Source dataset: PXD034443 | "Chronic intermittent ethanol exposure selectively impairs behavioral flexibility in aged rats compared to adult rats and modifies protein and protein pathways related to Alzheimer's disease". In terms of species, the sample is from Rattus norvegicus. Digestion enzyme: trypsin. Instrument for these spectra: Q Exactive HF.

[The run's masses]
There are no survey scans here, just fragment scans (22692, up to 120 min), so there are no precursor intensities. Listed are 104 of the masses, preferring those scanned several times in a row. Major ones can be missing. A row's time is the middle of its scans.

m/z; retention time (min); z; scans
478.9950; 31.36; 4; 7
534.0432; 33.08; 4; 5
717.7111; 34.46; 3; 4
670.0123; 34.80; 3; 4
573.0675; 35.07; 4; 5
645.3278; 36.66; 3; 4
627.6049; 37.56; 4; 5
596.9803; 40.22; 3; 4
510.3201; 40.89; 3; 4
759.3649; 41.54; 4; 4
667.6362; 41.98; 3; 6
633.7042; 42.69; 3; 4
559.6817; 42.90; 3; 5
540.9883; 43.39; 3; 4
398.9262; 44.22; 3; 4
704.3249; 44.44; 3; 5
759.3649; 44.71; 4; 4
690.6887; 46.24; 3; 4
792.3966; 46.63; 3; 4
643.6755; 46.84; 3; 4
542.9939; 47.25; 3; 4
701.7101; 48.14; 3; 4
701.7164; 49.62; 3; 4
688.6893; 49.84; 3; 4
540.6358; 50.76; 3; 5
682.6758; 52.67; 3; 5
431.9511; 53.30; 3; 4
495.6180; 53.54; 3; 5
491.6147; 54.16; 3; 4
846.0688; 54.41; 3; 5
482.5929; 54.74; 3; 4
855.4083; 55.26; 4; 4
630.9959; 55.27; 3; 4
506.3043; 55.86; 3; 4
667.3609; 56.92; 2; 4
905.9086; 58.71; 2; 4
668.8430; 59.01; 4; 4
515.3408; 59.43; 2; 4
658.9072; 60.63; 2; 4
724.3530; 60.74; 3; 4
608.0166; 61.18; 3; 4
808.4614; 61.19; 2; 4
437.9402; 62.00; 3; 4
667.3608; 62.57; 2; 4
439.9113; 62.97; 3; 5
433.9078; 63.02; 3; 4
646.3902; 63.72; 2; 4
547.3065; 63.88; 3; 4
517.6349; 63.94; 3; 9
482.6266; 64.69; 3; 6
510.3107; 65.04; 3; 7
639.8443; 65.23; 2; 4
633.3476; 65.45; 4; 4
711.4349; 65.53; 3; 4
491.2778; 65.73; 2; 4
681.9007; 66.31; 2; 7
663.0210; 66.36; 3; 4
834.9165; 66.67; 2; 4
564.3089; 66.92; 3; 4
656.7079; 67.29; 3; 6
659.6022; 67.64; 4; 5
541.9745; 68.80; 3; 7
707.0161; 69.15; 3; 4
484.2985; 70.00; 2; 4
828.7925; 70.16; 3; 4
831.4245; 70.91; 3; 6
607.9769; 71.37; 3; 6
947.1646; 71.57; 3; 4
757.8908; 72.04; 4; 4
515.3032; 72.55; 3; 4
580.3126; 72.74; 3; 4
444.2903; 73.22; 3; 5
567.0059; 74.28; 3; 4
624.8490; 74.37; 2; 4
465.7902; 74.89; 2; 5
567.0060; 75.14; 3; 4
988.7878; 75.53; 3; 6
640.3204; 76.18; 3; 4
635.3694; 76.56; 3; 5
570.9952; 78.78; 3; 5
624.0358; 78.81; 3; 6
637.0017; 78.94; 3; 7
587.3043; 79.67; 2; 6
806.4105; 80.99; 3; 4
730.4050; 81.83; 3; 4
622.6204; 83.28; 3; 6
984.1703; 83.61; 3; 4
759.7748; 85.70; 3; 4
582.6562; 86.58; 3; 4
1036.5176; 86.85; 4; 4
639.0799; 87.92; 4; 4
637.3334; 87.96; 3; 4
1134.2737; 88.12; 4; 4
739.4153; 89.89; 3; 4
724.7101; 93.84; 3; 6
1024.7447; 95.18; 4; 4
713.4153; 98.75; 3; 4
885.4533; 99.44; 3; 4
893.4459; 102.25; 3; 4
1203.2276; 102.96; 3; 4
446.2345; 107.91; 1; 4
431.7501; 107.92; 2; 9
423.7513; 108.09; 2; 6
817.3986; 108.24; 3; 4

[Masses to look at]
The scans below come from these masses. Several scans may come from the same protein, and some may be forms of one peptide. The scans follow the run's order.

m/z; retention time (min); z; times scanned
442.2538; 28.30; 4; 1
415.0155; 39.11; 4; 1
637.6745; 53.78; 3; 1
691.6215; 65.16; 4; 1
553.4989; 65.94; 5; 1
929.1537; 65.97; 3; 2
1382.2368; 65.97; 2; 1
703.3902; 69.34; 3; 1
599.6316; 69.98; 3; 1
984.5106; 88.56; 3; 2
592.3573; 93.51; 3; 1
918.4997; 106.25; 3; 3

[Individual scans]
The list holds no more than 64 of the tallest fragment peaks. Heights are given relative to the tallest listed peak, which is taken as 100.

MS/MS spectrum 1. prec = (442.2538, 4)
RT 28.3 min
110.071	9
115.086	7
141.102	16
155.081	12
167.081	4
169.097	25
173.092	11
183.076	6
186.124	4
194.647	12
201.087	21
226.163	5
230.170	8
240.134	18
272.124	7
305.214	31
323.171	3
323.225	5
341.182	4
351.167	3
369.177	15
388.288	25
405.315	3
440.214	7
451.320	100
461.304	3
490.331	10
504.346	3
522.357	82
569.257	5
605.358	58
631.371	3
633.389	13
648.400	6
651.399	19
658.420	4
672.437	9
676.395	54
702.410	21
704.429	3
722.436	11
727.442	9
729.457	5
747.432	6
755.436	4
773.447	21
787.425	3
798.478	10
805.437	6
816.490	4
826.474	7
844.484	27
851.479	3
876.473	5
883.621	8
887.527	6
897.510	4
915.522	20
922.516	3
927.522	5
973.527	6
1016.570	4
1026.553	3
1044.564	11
Explained peaks: 451.320 [y1+] | 226.163 [y1++] | 522.357 [y2+] | 651.399 [y3+] | 722.436 [y4+] | 851.479 [y5+] | 922.516 [y6+] | 490.331 [b2+] | 605.358 [b3+] | 676.395 [b4+] | 773.447 [b5+] | 844.484 [b6+] | 915.522 [b7+] | 1044.564 [b8+] | 504.346 [y2-H2O+] | 633.389 [y3-H2O+] | 704.429 [y4-H2O+] | 755.436 [b5-H2O+] | 826.474 [b6-H2O+] | 897.510 [b7-H2O+] | 1026.553 [b8-H2O+] | 405.315 [a1+] | 648.400 [a4+] | 816.490 [a6+] | 887.527 [a7+] | 1016.570 [a8+] | 141.102 [internal AP-CO] | 169.097 [internal AP] | 173.092 [internal AE-CO] | 183.076 [internal AE-H2O] | 201.087 [internal AE] | 240.134 [internal APA] | 272.124 [internal AAE] | 369.177 [internal PAAE] | 440.214 [internal PAAEA] | 569.257 [internal PAAEAE] | 305.214 [tag ion]
Top candidate: K[TMTpro]GDAPAAEAEAK[TMTpro]
Est. probability: 0.90
Other possibilities: [TMTpro]-KGDAPAAEAEAK[TMTpro] (0.10)
Positional isomers that this scan does not fully resolve.
From: Neuromodulin (Gap43, P07936)

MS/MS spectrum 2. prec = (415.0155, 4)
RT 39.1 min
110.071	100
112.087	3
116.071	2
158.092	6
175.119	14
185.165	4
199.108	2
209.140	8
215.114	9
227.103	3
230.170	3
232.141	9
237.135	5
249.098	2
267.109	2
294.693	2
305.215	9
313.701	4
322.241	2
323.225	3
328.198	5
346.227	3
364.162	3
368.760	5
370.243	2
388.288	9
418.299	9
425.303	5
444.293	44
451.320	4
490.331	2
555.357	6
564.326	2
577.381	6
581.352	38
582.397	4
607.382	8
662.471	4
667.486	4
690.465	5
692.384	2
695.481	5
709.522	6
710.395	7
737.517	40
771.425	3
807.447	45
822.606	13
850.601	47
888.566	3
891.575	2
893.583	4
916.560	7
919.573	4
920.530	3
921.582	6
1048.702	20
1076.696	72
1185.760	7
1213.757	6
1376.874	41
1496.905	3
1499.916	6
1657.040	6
Explained peaks: 175.119 [y1+] | 232.141 [y2+] | 444.293 [y4+] | 581.352 [y5+] | 710.395 [y6+] | 807.447 [y7+] | 920.530 [y8+] | 737.517 [b1+] | 850.601 [b2+] | 1076.696 [b4+] | 1213.757 [b5+] | 607.382 [b5++] | 158.092 [y1-NH3+] | 215.114 [y2-NH3+] | 328.198 [y3-NH3+] | 564.326 [y5-NH3+] | 692.384 [y6-H2O+] | 709.522 [a1+] | 822.606 [a2+] | 1048.702 [a4+] | 1185.760 [a5+] | 1657.040 [prec+] | 199.108 [internal PE-CO] | 209.140 [internal HV-CO] | 227.103 [internal PE] | 237.135 [internal HV] | 249.098 [internal EH-H2O] | 267.109 [internal EH] | 364.162 [internal PEH] | 110.071 [imm. H] | 112.087 [imm. R-NH3] | 305.215 [tag ion]
Top candidate: [TMTpro]-K[TMTpro]IPEHVLGR
Est. probability: 0.99
From: Dual specificity mitogen-activated protein kinase kinase 5 (Map2k5, Q62862)

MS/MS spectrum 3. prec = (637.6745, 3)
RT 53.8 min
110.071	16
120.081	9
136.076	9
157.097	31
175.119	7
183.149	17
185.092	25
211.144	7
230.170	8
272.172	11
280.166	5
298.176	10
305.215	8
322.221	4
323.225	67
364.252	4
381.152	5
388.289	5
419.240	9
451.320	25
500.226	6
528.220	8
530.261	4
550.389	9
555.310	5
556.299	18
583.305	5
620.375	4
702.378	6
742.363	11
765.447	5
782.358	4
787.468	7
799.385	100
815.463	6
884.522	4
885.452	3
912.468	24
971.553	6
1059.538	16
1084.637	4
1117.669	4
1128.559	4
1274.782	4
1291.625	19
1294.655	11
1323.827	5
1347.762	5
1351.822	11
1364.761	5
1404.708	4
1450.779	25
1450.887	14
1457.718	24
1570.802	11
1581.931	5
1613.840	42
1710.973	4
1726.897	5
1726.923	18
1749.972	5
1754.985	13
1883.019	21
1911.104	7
Explained peaks: 175.119 [y1+] | 272.172 [y2+] | 419.240 [y3+] | 556.299 [y4+] | 742.363 [y6+] | 799.385 [y7+] | 912.468 [y8+] | 1059.538 [y9+] | 765.447 [b4+] | 782.358 [y7-NH3+] | 1128.559 [y10-H2O+] | 1291.625 [y11-H2O+] | 1404.708 [y12-H2O+] | 364.252 [a1+] | 381.152 [internal GGEH] | 110.071 [imm. H] | 120.081 [imm. F] | 136.076 [imm. Y] | 305.215 [tag ion]
Top candidate: [TMTpro]-SPIYSFIGGEHFPR
Est. probability: 0.99
From: Tyrosine-protein phosphatase non-receptor type substrate 1 (Sirpa, P97710)

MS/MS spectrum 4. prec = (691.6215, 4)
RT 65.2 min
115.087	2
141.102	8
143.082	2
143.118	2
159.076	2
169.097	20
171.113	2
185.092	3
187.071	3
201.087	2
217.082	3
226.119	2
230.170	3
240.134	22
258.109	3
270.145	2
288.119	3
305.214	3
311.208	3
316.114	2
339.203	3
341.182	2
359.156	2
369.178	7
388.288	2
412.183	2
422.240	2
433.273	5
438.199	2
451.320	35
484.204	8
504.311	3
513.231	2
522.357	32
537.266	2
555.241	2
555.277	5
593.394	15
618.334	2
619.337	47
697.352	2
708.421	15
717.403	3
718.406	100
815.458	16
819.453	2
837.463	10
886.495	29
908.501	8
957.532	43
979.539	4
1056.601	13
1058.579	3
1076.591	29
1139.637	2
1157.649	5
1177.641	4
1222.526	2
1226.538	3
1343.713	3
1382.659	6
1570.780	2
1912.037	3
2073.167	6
Explained peaks: 451.320 [y1+] | 522.357 [y2+] | 593.394 [y3+] | 708.421 [y4+] | 837.463 [y5+] | 908.501 [y6+] | 979.539 [y7+] | 1076.591 [y8+] | 1177.641 [y9+] | 433.273 [b1+] | 504.311 [b2+] | 619.337 [b3+] | 718.406 [b4+] | 815.458 [b5+] | 886.495 [b6+] | 957.532 [b7+] | 1056.601 [b8+] | 1157.649 [b9+] | 1343.713 [b11+] | 819.453 [y5-H2O+] | 1058.579 [y8-H2O+] | 1139.637 [b9-H2O+] | 115.087 [internal AA-CO] | 141.102 [internal PA-CO] | 143.082 [internal AA] | 143.118 [internal AV-CO] | 159.076 [internal AD-CO] | 169.097 [internal PA] | 171.113 [internal AV] | 187.071 [internal AD] | 201.087 [internal AE] | 217.082 [internal TD] | 240.134 [internal PAA] | 258.109 [internal DAA] | 270.145 [internal TPA] | 288.119 [internal TDA] | 316.114 [internal AED] | 339.203 [internal VPAA] | 341.182 [internal TPAA] | 359.156 [internal TDAA] | 369.178 [internal PAAE] | 484.204 [internal PAAED] | 555.241 [internal PAAEDA] | 555.277 [internal PAAVTD] | 305.214 [tag ion]
Top candidate: [TMTpro]-QADVPAAVTDAAATTPAAEDAAK[TMTpro]
Est. probability: 0.99
From: Neuromodulin (Gap43, P07936)

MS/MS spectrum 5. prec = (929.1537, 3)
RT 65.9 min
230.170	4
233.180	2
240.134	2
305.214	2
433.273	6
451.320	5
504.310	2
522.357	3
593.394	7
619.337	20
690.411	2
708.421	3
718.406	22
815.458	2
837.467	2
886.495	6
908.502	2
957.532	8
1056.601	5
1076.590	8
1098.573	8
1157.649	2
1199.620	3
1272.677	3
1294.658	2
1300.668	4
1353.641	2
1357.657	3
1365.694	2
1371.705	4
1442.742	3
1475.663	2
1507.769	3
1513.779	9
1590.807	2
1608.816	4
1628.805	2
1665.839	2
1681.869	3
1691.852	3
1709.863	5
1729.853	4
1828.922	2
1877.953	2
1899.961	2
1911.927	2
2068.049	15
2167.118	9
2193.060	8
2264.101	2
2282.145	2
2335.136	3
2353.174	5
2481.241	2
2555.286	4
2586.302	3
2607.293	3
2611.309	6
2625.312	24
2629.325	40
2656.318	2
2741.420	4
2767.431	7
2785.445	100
Explained peaks: none
Top candidate: unknown

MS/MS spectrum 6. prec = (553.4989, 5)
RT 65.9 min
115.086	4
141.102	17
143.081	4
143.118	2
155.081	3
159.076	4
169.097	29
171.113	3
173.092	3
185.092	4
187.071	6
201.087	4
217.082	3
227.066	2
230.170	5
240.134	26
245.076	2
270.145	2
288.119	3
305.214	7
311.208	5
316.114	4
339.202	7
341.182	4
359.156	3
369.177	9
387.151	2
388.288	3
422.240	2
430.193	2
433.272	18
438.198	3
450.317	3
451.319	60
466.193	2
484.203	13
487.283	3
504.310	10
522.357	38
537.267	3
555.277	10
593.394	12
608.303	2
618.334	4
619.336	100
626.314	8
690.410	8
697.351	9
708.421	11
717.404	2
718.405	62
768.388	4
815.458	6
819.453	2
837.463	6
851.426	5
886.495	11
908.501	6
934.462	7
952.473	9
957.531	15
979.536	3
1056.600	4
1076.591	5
The same neutral mass as scan 4, in a different charge state. Recurring here: that scan's y1+, y2+, y3+, y4+, y5+, y6+, y7+ and y8+.
Explained peaks: 451.319 [y1+] | 522.357 [y2+] | 593.394 [y3+] | 708.421 [y4+] | 837.463 [y5+] | 908.501 [y6+] | 979.536 [y7+] | 1076.591 [y8+] | 433.272 [b1+] | 504.310 [b2+] | 619.336 [b3+] | 718.405 [b4+] | 815.458 [b5+] | 886.495 [b6+] | 957.531 [b7+] | 1056.600 [b8+] | 690.410 [y4-H2O+] | 819.453 [y5-H2O+] | 487.283 [b2-NH3+] | 115.086 [internal AA-CO] | 141.102 [internal PA-CO] | 143.081 [internal AA] | 143.118 [internal AV-CO] | 155.081 [internal AT-H2O] | 159.076 [internal AD-CO] | 169.097 [internal PA] | 171.113 [internal AV] | 173.092 [internal AT] | 187.071 [internal AD] | 201.087 [internal AE] | 217.082 [internal TD] | 227.066 [internal ED-H2O] | 240.134 [internal PAA] | 245.076 [internal ED] | 270.145 [internal TPA] | 288.119 [internal TDA] | 316.114 [internal AED] | 339.202 [internal VPAA] | 341.182 [internal TPAA] | 359.156 [internal TDAA] | 369.177 [internal PAAE] | 387.151 [internal AAED] | 484.203 [internal PAAED] | 555.277 [internal PAAVTD] | 305.214 [tag ion]
Top candidate: [TMTpro]-QADVPAAVTDAAATTPAAEDAAK[TMTpro]
Est. probability: 0.99
From: Neuromodulin (Gap43, P07936)

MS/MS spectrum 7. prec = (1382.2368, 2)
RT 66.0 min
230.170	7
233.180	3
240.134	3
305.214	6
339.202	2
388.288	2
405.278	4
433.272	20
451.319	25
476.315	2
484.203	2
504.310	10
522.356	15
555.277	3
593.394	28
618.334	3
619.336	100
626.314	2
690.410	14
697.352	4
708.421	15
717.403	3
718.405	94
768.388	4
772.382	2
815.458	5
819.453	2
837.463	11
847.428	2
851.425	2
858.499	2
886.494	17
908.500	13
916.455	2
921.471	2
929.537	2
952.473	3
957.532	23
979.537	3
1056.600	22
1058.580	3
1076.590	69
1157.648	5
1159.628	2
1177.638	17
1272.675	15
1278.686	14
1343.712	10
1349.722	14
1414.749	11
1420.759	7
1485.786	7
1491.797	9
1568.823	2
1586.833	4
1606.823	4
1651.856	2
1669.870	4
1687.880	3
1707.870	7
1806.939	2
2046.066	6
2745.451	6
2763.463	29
The same neutral mass as scan 6, at another charge and at about the same time. The peaks in common include that scan's y1+, y2+, y3+, y4+, y5+, y6+, y7+ and y8+.
Explained peaks: 451.319 [y1+] | 522.356 [y2+] | 593.394 [y3+] | 708.421 [y4+] | 837.463 [y5+] | 908.500 [y6+] | 979.537 [y7+] | 1076.590 [y8+] | 1177.638 [y9+] | 1278.686 [y10+] | 1349.722 [y11+] | 1420.759 [y12+] | 1491.797 [y13+] | 1606.823 [y14+] | 1707.870 [y15+] | 1806.939 [y16+] | 2046.066 [y19+] | 433.272 [b1+] | 504.310 [b2+] | 619.336 [b3+] | 718.405 [b4+] | 815.458 [b5+] | 886.494 [b6+] | 957.532 [b7+] | 1056.600 [b8+] | 1157.648 [b9+] | 1272.675 [b10+] | 1343.712 [b11+] | 1414.749 [b12+] | 1485.786 [b13+] | 1586.833 [b14+] | 1687.880 [b15+] | 690.410 [y4-H2O+] | 819.453 [y5-H2O+] | 1058.580 [y8-H2O+] | 1159.628 [y9-H2O+] | 1568.823 [b14-H2O+] | 1669.870 [b15-H2O+] | 405.278 [a1+] | 476.315 [a2+] | 858.499 [a6+] | 929.537 [a7+] | 2763.463 [prec+] | 240.134 [internal PAA] | 339.202 [internal VPAA] | 484.203 [internal PAAED] | 555.277 [internal PAAVTD] | 305.214 [tag ion]
Top candidate: [TMTpro]-QADVPAAVTDAAATTPAAEDAAK[TMTpro]
Est. probability: 0.99
From: Neuromodulin (Gap43, P07936)

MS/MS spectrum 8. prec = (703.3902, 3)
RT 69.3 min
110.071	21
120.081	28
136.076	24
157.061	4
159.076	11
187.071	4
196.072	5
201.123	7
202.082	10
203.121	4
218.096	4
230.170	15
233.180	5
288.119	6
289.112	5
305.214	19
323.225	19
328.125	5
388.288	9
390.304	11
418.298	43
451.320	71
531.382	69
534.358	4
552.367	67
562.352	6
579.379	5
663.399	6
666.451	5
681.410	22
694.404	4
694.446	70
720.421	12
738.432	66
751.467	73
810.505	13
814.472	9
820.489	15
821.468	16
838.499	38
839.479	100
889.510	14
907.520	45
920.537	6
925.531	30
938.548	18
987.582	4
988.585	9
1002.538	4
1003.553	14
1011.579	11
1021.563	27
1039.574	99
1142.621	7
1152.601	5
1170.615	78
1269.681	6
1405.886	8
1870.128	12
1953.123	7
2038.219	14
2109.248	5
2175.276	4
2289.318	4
Explained peaks: 451.320 [y1+] | 552.367 [y2+] | 681.410 [y3+] | 738.432 [y4+] | 839.479 [y5+] | 938.548 [y6+] | 418.298 [b1+] | 531.382 [b2+] | 694.446 [b3+] | 751.467 [b4+] | 838.499 [b5+] | 925.531 [b6+] | 1039.574 [b7+] | 1170.615 [b8+] | 1269.681 [b9+] | 534.358 [y2-H2O+] | 663.399 [y3-H2O+] | 720.421 [y4-H2O+] | 821.468 [y5-H2O+] | 920.537 [y6-H2O+] | 820.489 [b5-H2O+] | 907.520 [b6-H2O+] | 1021.563 [b7-H2O+] | 1152.601 [b8-H2O+] | 390.304 [a1+] | 666.451 [a3+] | 810.505 [a5+] | 1011.579 [a7+] | 1142.621 [a8+] | 159.076 [internal TG] | 187.071 [internal GE] | 201.123 [internal VT] | 202.082 [internal SN] | 288.119 [internal TGE] | 289.112 [internal SSN] | 136.076 [imm. Y] | 305.214 [tag ion]
Top candidate: [TMTpro]-ILYGSSNMVTGETK[TMTpro]
Est. probability: 0.99
From: Vesicle amine transport 1-like (Vat1l, M0R3N4)

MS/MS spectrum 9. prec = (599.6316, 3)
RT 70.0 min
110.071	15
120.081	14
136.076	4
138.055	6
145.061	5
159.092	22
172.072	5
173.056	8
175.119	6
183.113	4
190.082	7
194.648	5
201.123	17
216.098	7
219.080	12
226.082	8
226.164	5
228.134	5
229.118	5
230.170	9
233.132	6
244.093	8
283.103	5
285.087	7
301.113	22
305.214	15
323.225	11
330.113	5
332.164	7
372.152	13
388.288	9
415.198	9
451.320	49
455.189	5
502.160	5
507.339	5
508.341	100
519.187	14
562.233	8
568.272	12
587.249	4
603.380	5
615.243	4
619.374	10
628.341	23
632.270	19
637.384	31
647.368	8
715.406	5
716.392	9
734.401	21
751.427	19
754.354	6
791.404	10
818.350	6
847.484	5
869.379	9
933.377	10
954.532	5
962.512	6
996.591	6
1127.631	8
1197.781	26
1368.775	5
Explained peaks: 451.320 [y1+] | 226.164 [y1++] | 508.341 [y2+] | 637.384 [y3+] | 751.427 [y4+] | 173.056 [b2+] | 301.113 [b3+] | 372.152 [b4+] | 519.187 [b5+] | 632.270 [b6+] | 818.350 [b7+] | 933.377 [b8+] | 619.374 [y3-H2O+] | 734.401 [y4-NH3+] | 847.484 [y5-NH3+] | 962.512 [y6-NH3+] | 283.103 [b3-H2O+] | 455.189 [b5-CH4SO+] | 502.160 [b5-NH3+] | 568.272 [b6-CH4SO+] | 615.243 [b6-NH3+] | 754.354 [b7-CH4SO+] | 869.379 [b8-CH4SO+] | 145.061 [a2+] | 201.123 [internal DL-CO] | 216.098 [internal NE-CO] | 219.080 [internal AM[Oxidation]] | 226.082 [internal NE-H2O] | 228.134 [internal LN] | 229.118 [internal DL] | 244.093 [internal NE] | 332.164 [internal AM[Oxidation]L] | 415.198 [internal LWD] | 562.233 [internal M[Oxidation]LWD] | 159.092 [imm. W] | 305.214 [tag ion]
Top candidate: DGQAM[Oxidation]LWDLNEGK[TMTpro]
Est. probability: 0.99
From: Small ribosomal subunit protein RACK1 (Rack1, P63245)

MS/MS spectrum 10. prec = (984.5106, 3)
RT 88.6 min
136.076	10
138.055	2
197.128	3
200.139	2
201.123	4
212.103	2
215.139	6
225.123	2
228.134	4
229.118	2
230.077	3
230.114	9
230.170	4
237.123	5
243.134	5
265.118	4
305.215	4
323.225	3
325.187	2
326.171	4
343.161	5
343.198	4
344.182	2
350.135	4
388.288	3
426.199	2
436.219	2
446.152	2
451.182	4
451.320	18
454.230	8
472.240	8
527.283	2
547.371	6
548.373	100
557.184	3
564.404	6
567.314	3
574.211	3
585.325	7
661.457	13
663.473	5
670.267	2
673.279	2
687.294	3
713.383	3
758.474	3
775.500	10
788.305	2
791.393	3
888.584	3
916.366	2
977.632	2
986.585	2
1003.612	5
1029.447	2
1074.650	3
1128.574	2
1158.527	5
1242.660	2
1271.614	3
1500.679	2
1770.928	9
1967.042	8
Explained peaks: 451.320 [y1+] | 548.373 [y2+] | 661.457 [y3+] | 775.500 [y4+] | 888.584 [y5+] | 1003.612 [y6+] | 1074.650 [y7+] | 243.134 [b2+] | 344.182 [b3+] | 472.240 [b4+] | 585.325 [b5+] | 713.383 [b6+] | 1158.527 [b10+] | 1271.614 [b11+] | 1500.679 [b13+] | 758.474 [y4-NH3+] | 986.585 [y6-NH3+] | 225.123 [b2-H2O+] | 326.171 [b3-H2O+] | 454.230 [b4-H2O+] | 567.314 [b5-H2O+] | 215.139 [a2+] | 200.139 [internal IN-CO] | 201.123 [internal DI-CO] | 212.103 [internal TQ-H2O] | 228.134 [internal IN] | 229.118 [internal DI] | 230.077 [internal ND] | 230.114 [internal TQ] | 237.123 [internal TY-CO] | 265.118 [internal TY] | 325.187 [internal NLP] | 343.161 [internal NDI] | 343.198 [internal ITQ] | 350.135 [internal YAD] | 446.152 [internal DTND] | 451.182 [internal TYAD] | 136.076 [imm. Y] | 305.215 [tag ion]
Top candidate: EITQIQDTNDINDITYADLNLPK[TMTpro]
Est. probability: 0.99
From: Tyrosine-protein phosphatase non-receptor type substrate 1 (Sirpa, P97710)

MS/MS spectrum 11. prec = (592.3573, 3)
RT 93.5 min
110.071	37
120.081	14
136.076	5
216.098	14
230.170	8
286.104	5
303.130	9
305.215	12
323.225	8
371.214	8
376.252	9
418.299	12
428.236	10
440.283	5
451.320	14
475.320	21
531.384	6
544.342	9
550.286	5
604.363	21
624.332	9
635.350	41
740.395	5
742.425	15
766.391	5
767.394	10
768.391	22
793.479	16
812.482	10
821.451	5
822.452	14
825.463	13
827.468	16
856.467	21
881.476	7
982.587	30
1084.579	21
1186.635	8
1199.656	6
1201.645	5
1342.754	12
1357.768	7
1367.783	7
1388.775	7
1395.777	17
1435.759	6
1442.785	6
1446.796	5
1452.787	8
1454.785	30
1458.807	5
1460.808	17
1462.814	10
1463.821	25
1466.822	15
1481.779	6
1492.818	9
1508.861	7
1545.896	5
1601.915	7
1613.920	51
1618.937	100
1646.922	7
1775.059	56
Explained peaks: 451.320 [y1+] | 812.482 [y4+] | 982.587 [y6+] | 1357.768 [y9+] | 418.299 [b1+] | 531.384 [b2+] | 793.479 [b4+] | 1775.059 [prec+] | 120.081 [imm. F] | 305.215 [tag ion]
Top candidate: [TMTpro]-ILFDGIPLEK[TMTpro] with a sodium ion in place of a proton (+21.982 Da); the site is not settled
Est. probability: 0.40
From: Methylmalonyl-CoA mutase, mitochondrial (Mmut, D3ZKG1), if the peptide is right

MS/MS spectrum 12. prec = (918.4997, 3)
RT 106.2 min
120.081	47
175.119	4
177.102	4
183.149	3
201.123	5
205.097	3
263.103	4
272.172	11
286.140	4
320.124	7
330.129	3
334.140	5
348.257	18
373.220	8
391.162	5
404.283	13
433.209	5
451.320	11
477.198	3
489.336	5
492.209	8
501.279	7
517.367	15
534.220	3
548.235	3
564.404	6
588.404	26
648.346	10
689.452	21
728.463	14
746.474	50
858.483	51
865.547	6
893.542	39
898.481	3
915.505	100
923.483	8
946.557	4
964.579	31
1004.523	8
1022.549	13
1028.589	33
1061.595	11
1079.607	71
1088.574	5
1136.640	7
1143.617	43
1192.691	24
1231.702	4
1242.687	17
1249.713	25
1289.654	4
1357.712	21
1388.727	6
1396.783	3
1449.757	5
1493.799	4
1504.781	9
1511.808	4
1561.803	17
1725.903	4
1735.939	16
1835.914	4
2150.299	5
Explained peaks: 175.119 [y1+] | 272.172 [y2+] | 373.220 [y3+] | 501.279 [y4+] | 648.346 [y5+] | 858.483 [y7+] | 915.505 [y8+] | 1028.589 [y9+] | 1143.617 [y10+] | 1242.687 [y11+] | 1357.712 [y12+] | 1504.781 [y13+] | 1561.803 [y14+] | 1004.523 [y18++] | 404.283 [b1+] | 517.367 [b2+] | 588.404 [b3+] | 689.452 [b4+] | 746.474 [b5+] | 893.542 [b6+] | 964.579 [b7+] | 1079.607 [b8+] | 1192.691 [b9+] | 1249.713 [b10+] | 1396.783 [b11+] | 1511.808 [b12+] | 1725.903 [b14+] | 898.481 [y8-NH3+] | 728.463 [b5-H2O+] | 1061.595 [b8-H2O+] | 1231.702 [b10-H2O+] | 1493.799 [b12-H2O+] | 865.547 [a6+] | 177.102 [internal GF-CO] | 205.097 [internal GF] | 263.103 [internal FD] | 286.140 [internal DLG] | 320.124 [internal GFD] | 330.129 [internal DVD] | 334.140 [internal FAD] | 391.162 [internal GFAD] | 433.209 [internal DLGF] | 477.198 [internal FDVD] | 120.081 [imm. F]
Top candidate: [TMTpro]-VIATGFADLGFDVDIGPLFQTPR
Est. probability: 0.99
From: Methylmalonyl-CoA mutase, mitochondrial (Mmut, D3ZKG1)

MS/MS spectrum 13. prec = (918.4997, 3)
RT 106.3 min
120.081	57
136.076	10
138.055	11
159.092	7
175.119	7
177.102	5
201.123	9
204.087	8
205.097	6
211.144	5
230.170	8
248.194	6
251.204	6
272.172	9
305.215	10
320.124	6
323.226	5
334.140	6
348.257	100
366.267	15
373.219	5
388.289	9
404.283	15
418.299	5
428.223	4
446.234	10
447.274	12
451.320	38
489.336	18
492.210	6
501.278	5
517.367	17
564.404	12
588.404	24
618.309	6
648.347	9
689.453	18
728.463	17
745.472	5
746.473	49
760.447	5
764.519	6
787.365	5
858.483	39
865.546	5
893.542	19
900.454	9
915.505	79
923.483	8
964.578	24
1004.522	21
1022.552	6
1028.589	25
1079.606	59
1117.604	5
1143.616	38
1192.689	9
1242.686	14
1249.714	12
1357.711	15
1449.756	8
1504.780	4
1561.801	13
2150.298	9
The same precursor as scan 12 and at about the same time. The peaks in common include scan 12's y8+, y9+, y10+, y11+, y12+, y13+, y14+ and y18++.
Explained peaks: 175.119 [y1+] | 272.172 [y2+] | 373.219 [y3+] | 501.278 [y4+] | 648.347 [y5+] | 858.483 [y7+] | 915.505 [y8+] | 1028.589 [y9+] | 1143.616 [y10+] | 1242.686 [y11+] | 1357.711 [y12+] | 1504.780 [y13+] | 1561.801 [y14+] | 1004.522 [y18++] | 404.283 [b1+] | 517.367 [b2+] | 588.404 [b3+] | 689.453 [b4+] | 746.473 [b5+] | 893.542 [b6+] | 964.578 [b7+] | 1079.606 [b8+] | 1192.689 [b9+] | 1249.714 [b10+] | 728.463 [b5-H2O+] | 865.546 [a6+] | 177.102 [internal GF-CO] | 205.097 [internal GF] | 211.144 [internal PL] | 320.124 [internal GFD] | 334.140 [internal FAD] | 120.081 [imm. F] | 305.215 [tag ion]
Top candidate: [TMTpro]-VIATGFADLGFDVDIGPLFQTPR
Est. probability: 0.99
From: Methylmalonyl-CoA mutase, mitochondrial (Mmut, D3ZKG1)

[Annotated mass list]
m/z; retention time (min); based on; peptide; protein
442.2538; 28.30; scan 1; K[TMTpro]GDAPAAEAEAK[TMTpro] (site uncertain); Gap43
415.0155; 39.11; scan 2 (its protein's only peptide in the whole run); [TMTpro]-K[TMTpro]IPEHVLGR; Map2k5 (rests on one peptide)
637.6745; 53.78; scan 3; [TMTpro]-SPIYSFIGGEHFPR; Sirpa
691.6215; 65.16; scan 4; [TMTpro]-QADVPAAVTDAAATTPAAEDAAK[TMTpro]; Gap43
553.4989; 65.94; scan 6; [TMTpro]-QADVPAAVTDAAATTPAAEDAAK[TMTpro]; Gap43
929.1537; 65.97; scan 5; unlabelled; -
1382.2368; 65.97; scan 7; [TMTpro]-QADVPAAVTDAAATTPAAEDAAK[TMTpro]; Gap43
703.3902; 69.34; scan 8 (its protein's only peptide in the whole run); [TMTpro]-ILYGSSNMVTGETK[TMTpro]; Vat1l (rests on one peptide)
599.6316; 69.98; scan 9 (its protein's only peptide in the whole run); DGQAM[Oxidation]LWDLNEGK[TMTpro]; Rack1 (rests on one peptide)
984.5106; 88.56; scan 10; EITQIQDTNDINDITYADLNLPK[TMTpro]; Sirpa
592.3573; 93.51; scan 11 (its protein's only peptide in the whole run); [TMTpro]-ILFDGIPLEK[TMTpro] with a sodium ion in place of a proton (+21.982 Da) (unlocalised) (only a guess); Mmut, if the peptide is right (rests on one peptide)
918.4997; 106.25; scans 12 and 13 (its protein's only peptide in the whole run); [TMTpro]-VIATGFADLGFDVDIGPLFQTPR; Mmut (rests on one peptide)

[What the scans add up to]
- Scans 1, 4, 6 and 7: 2 peptides of Neuromodulin (Gap43, P07936). These scans cover residues 56-67 and 158-180 of its 226 residues.
- Scans 3 and 10: 2 peptides of Tyrosine-protein phosphatase non-receptor type substrate 1 (Sirpa, P97710). These scans cover residues 77-90 and 421-443 of its 509 residues.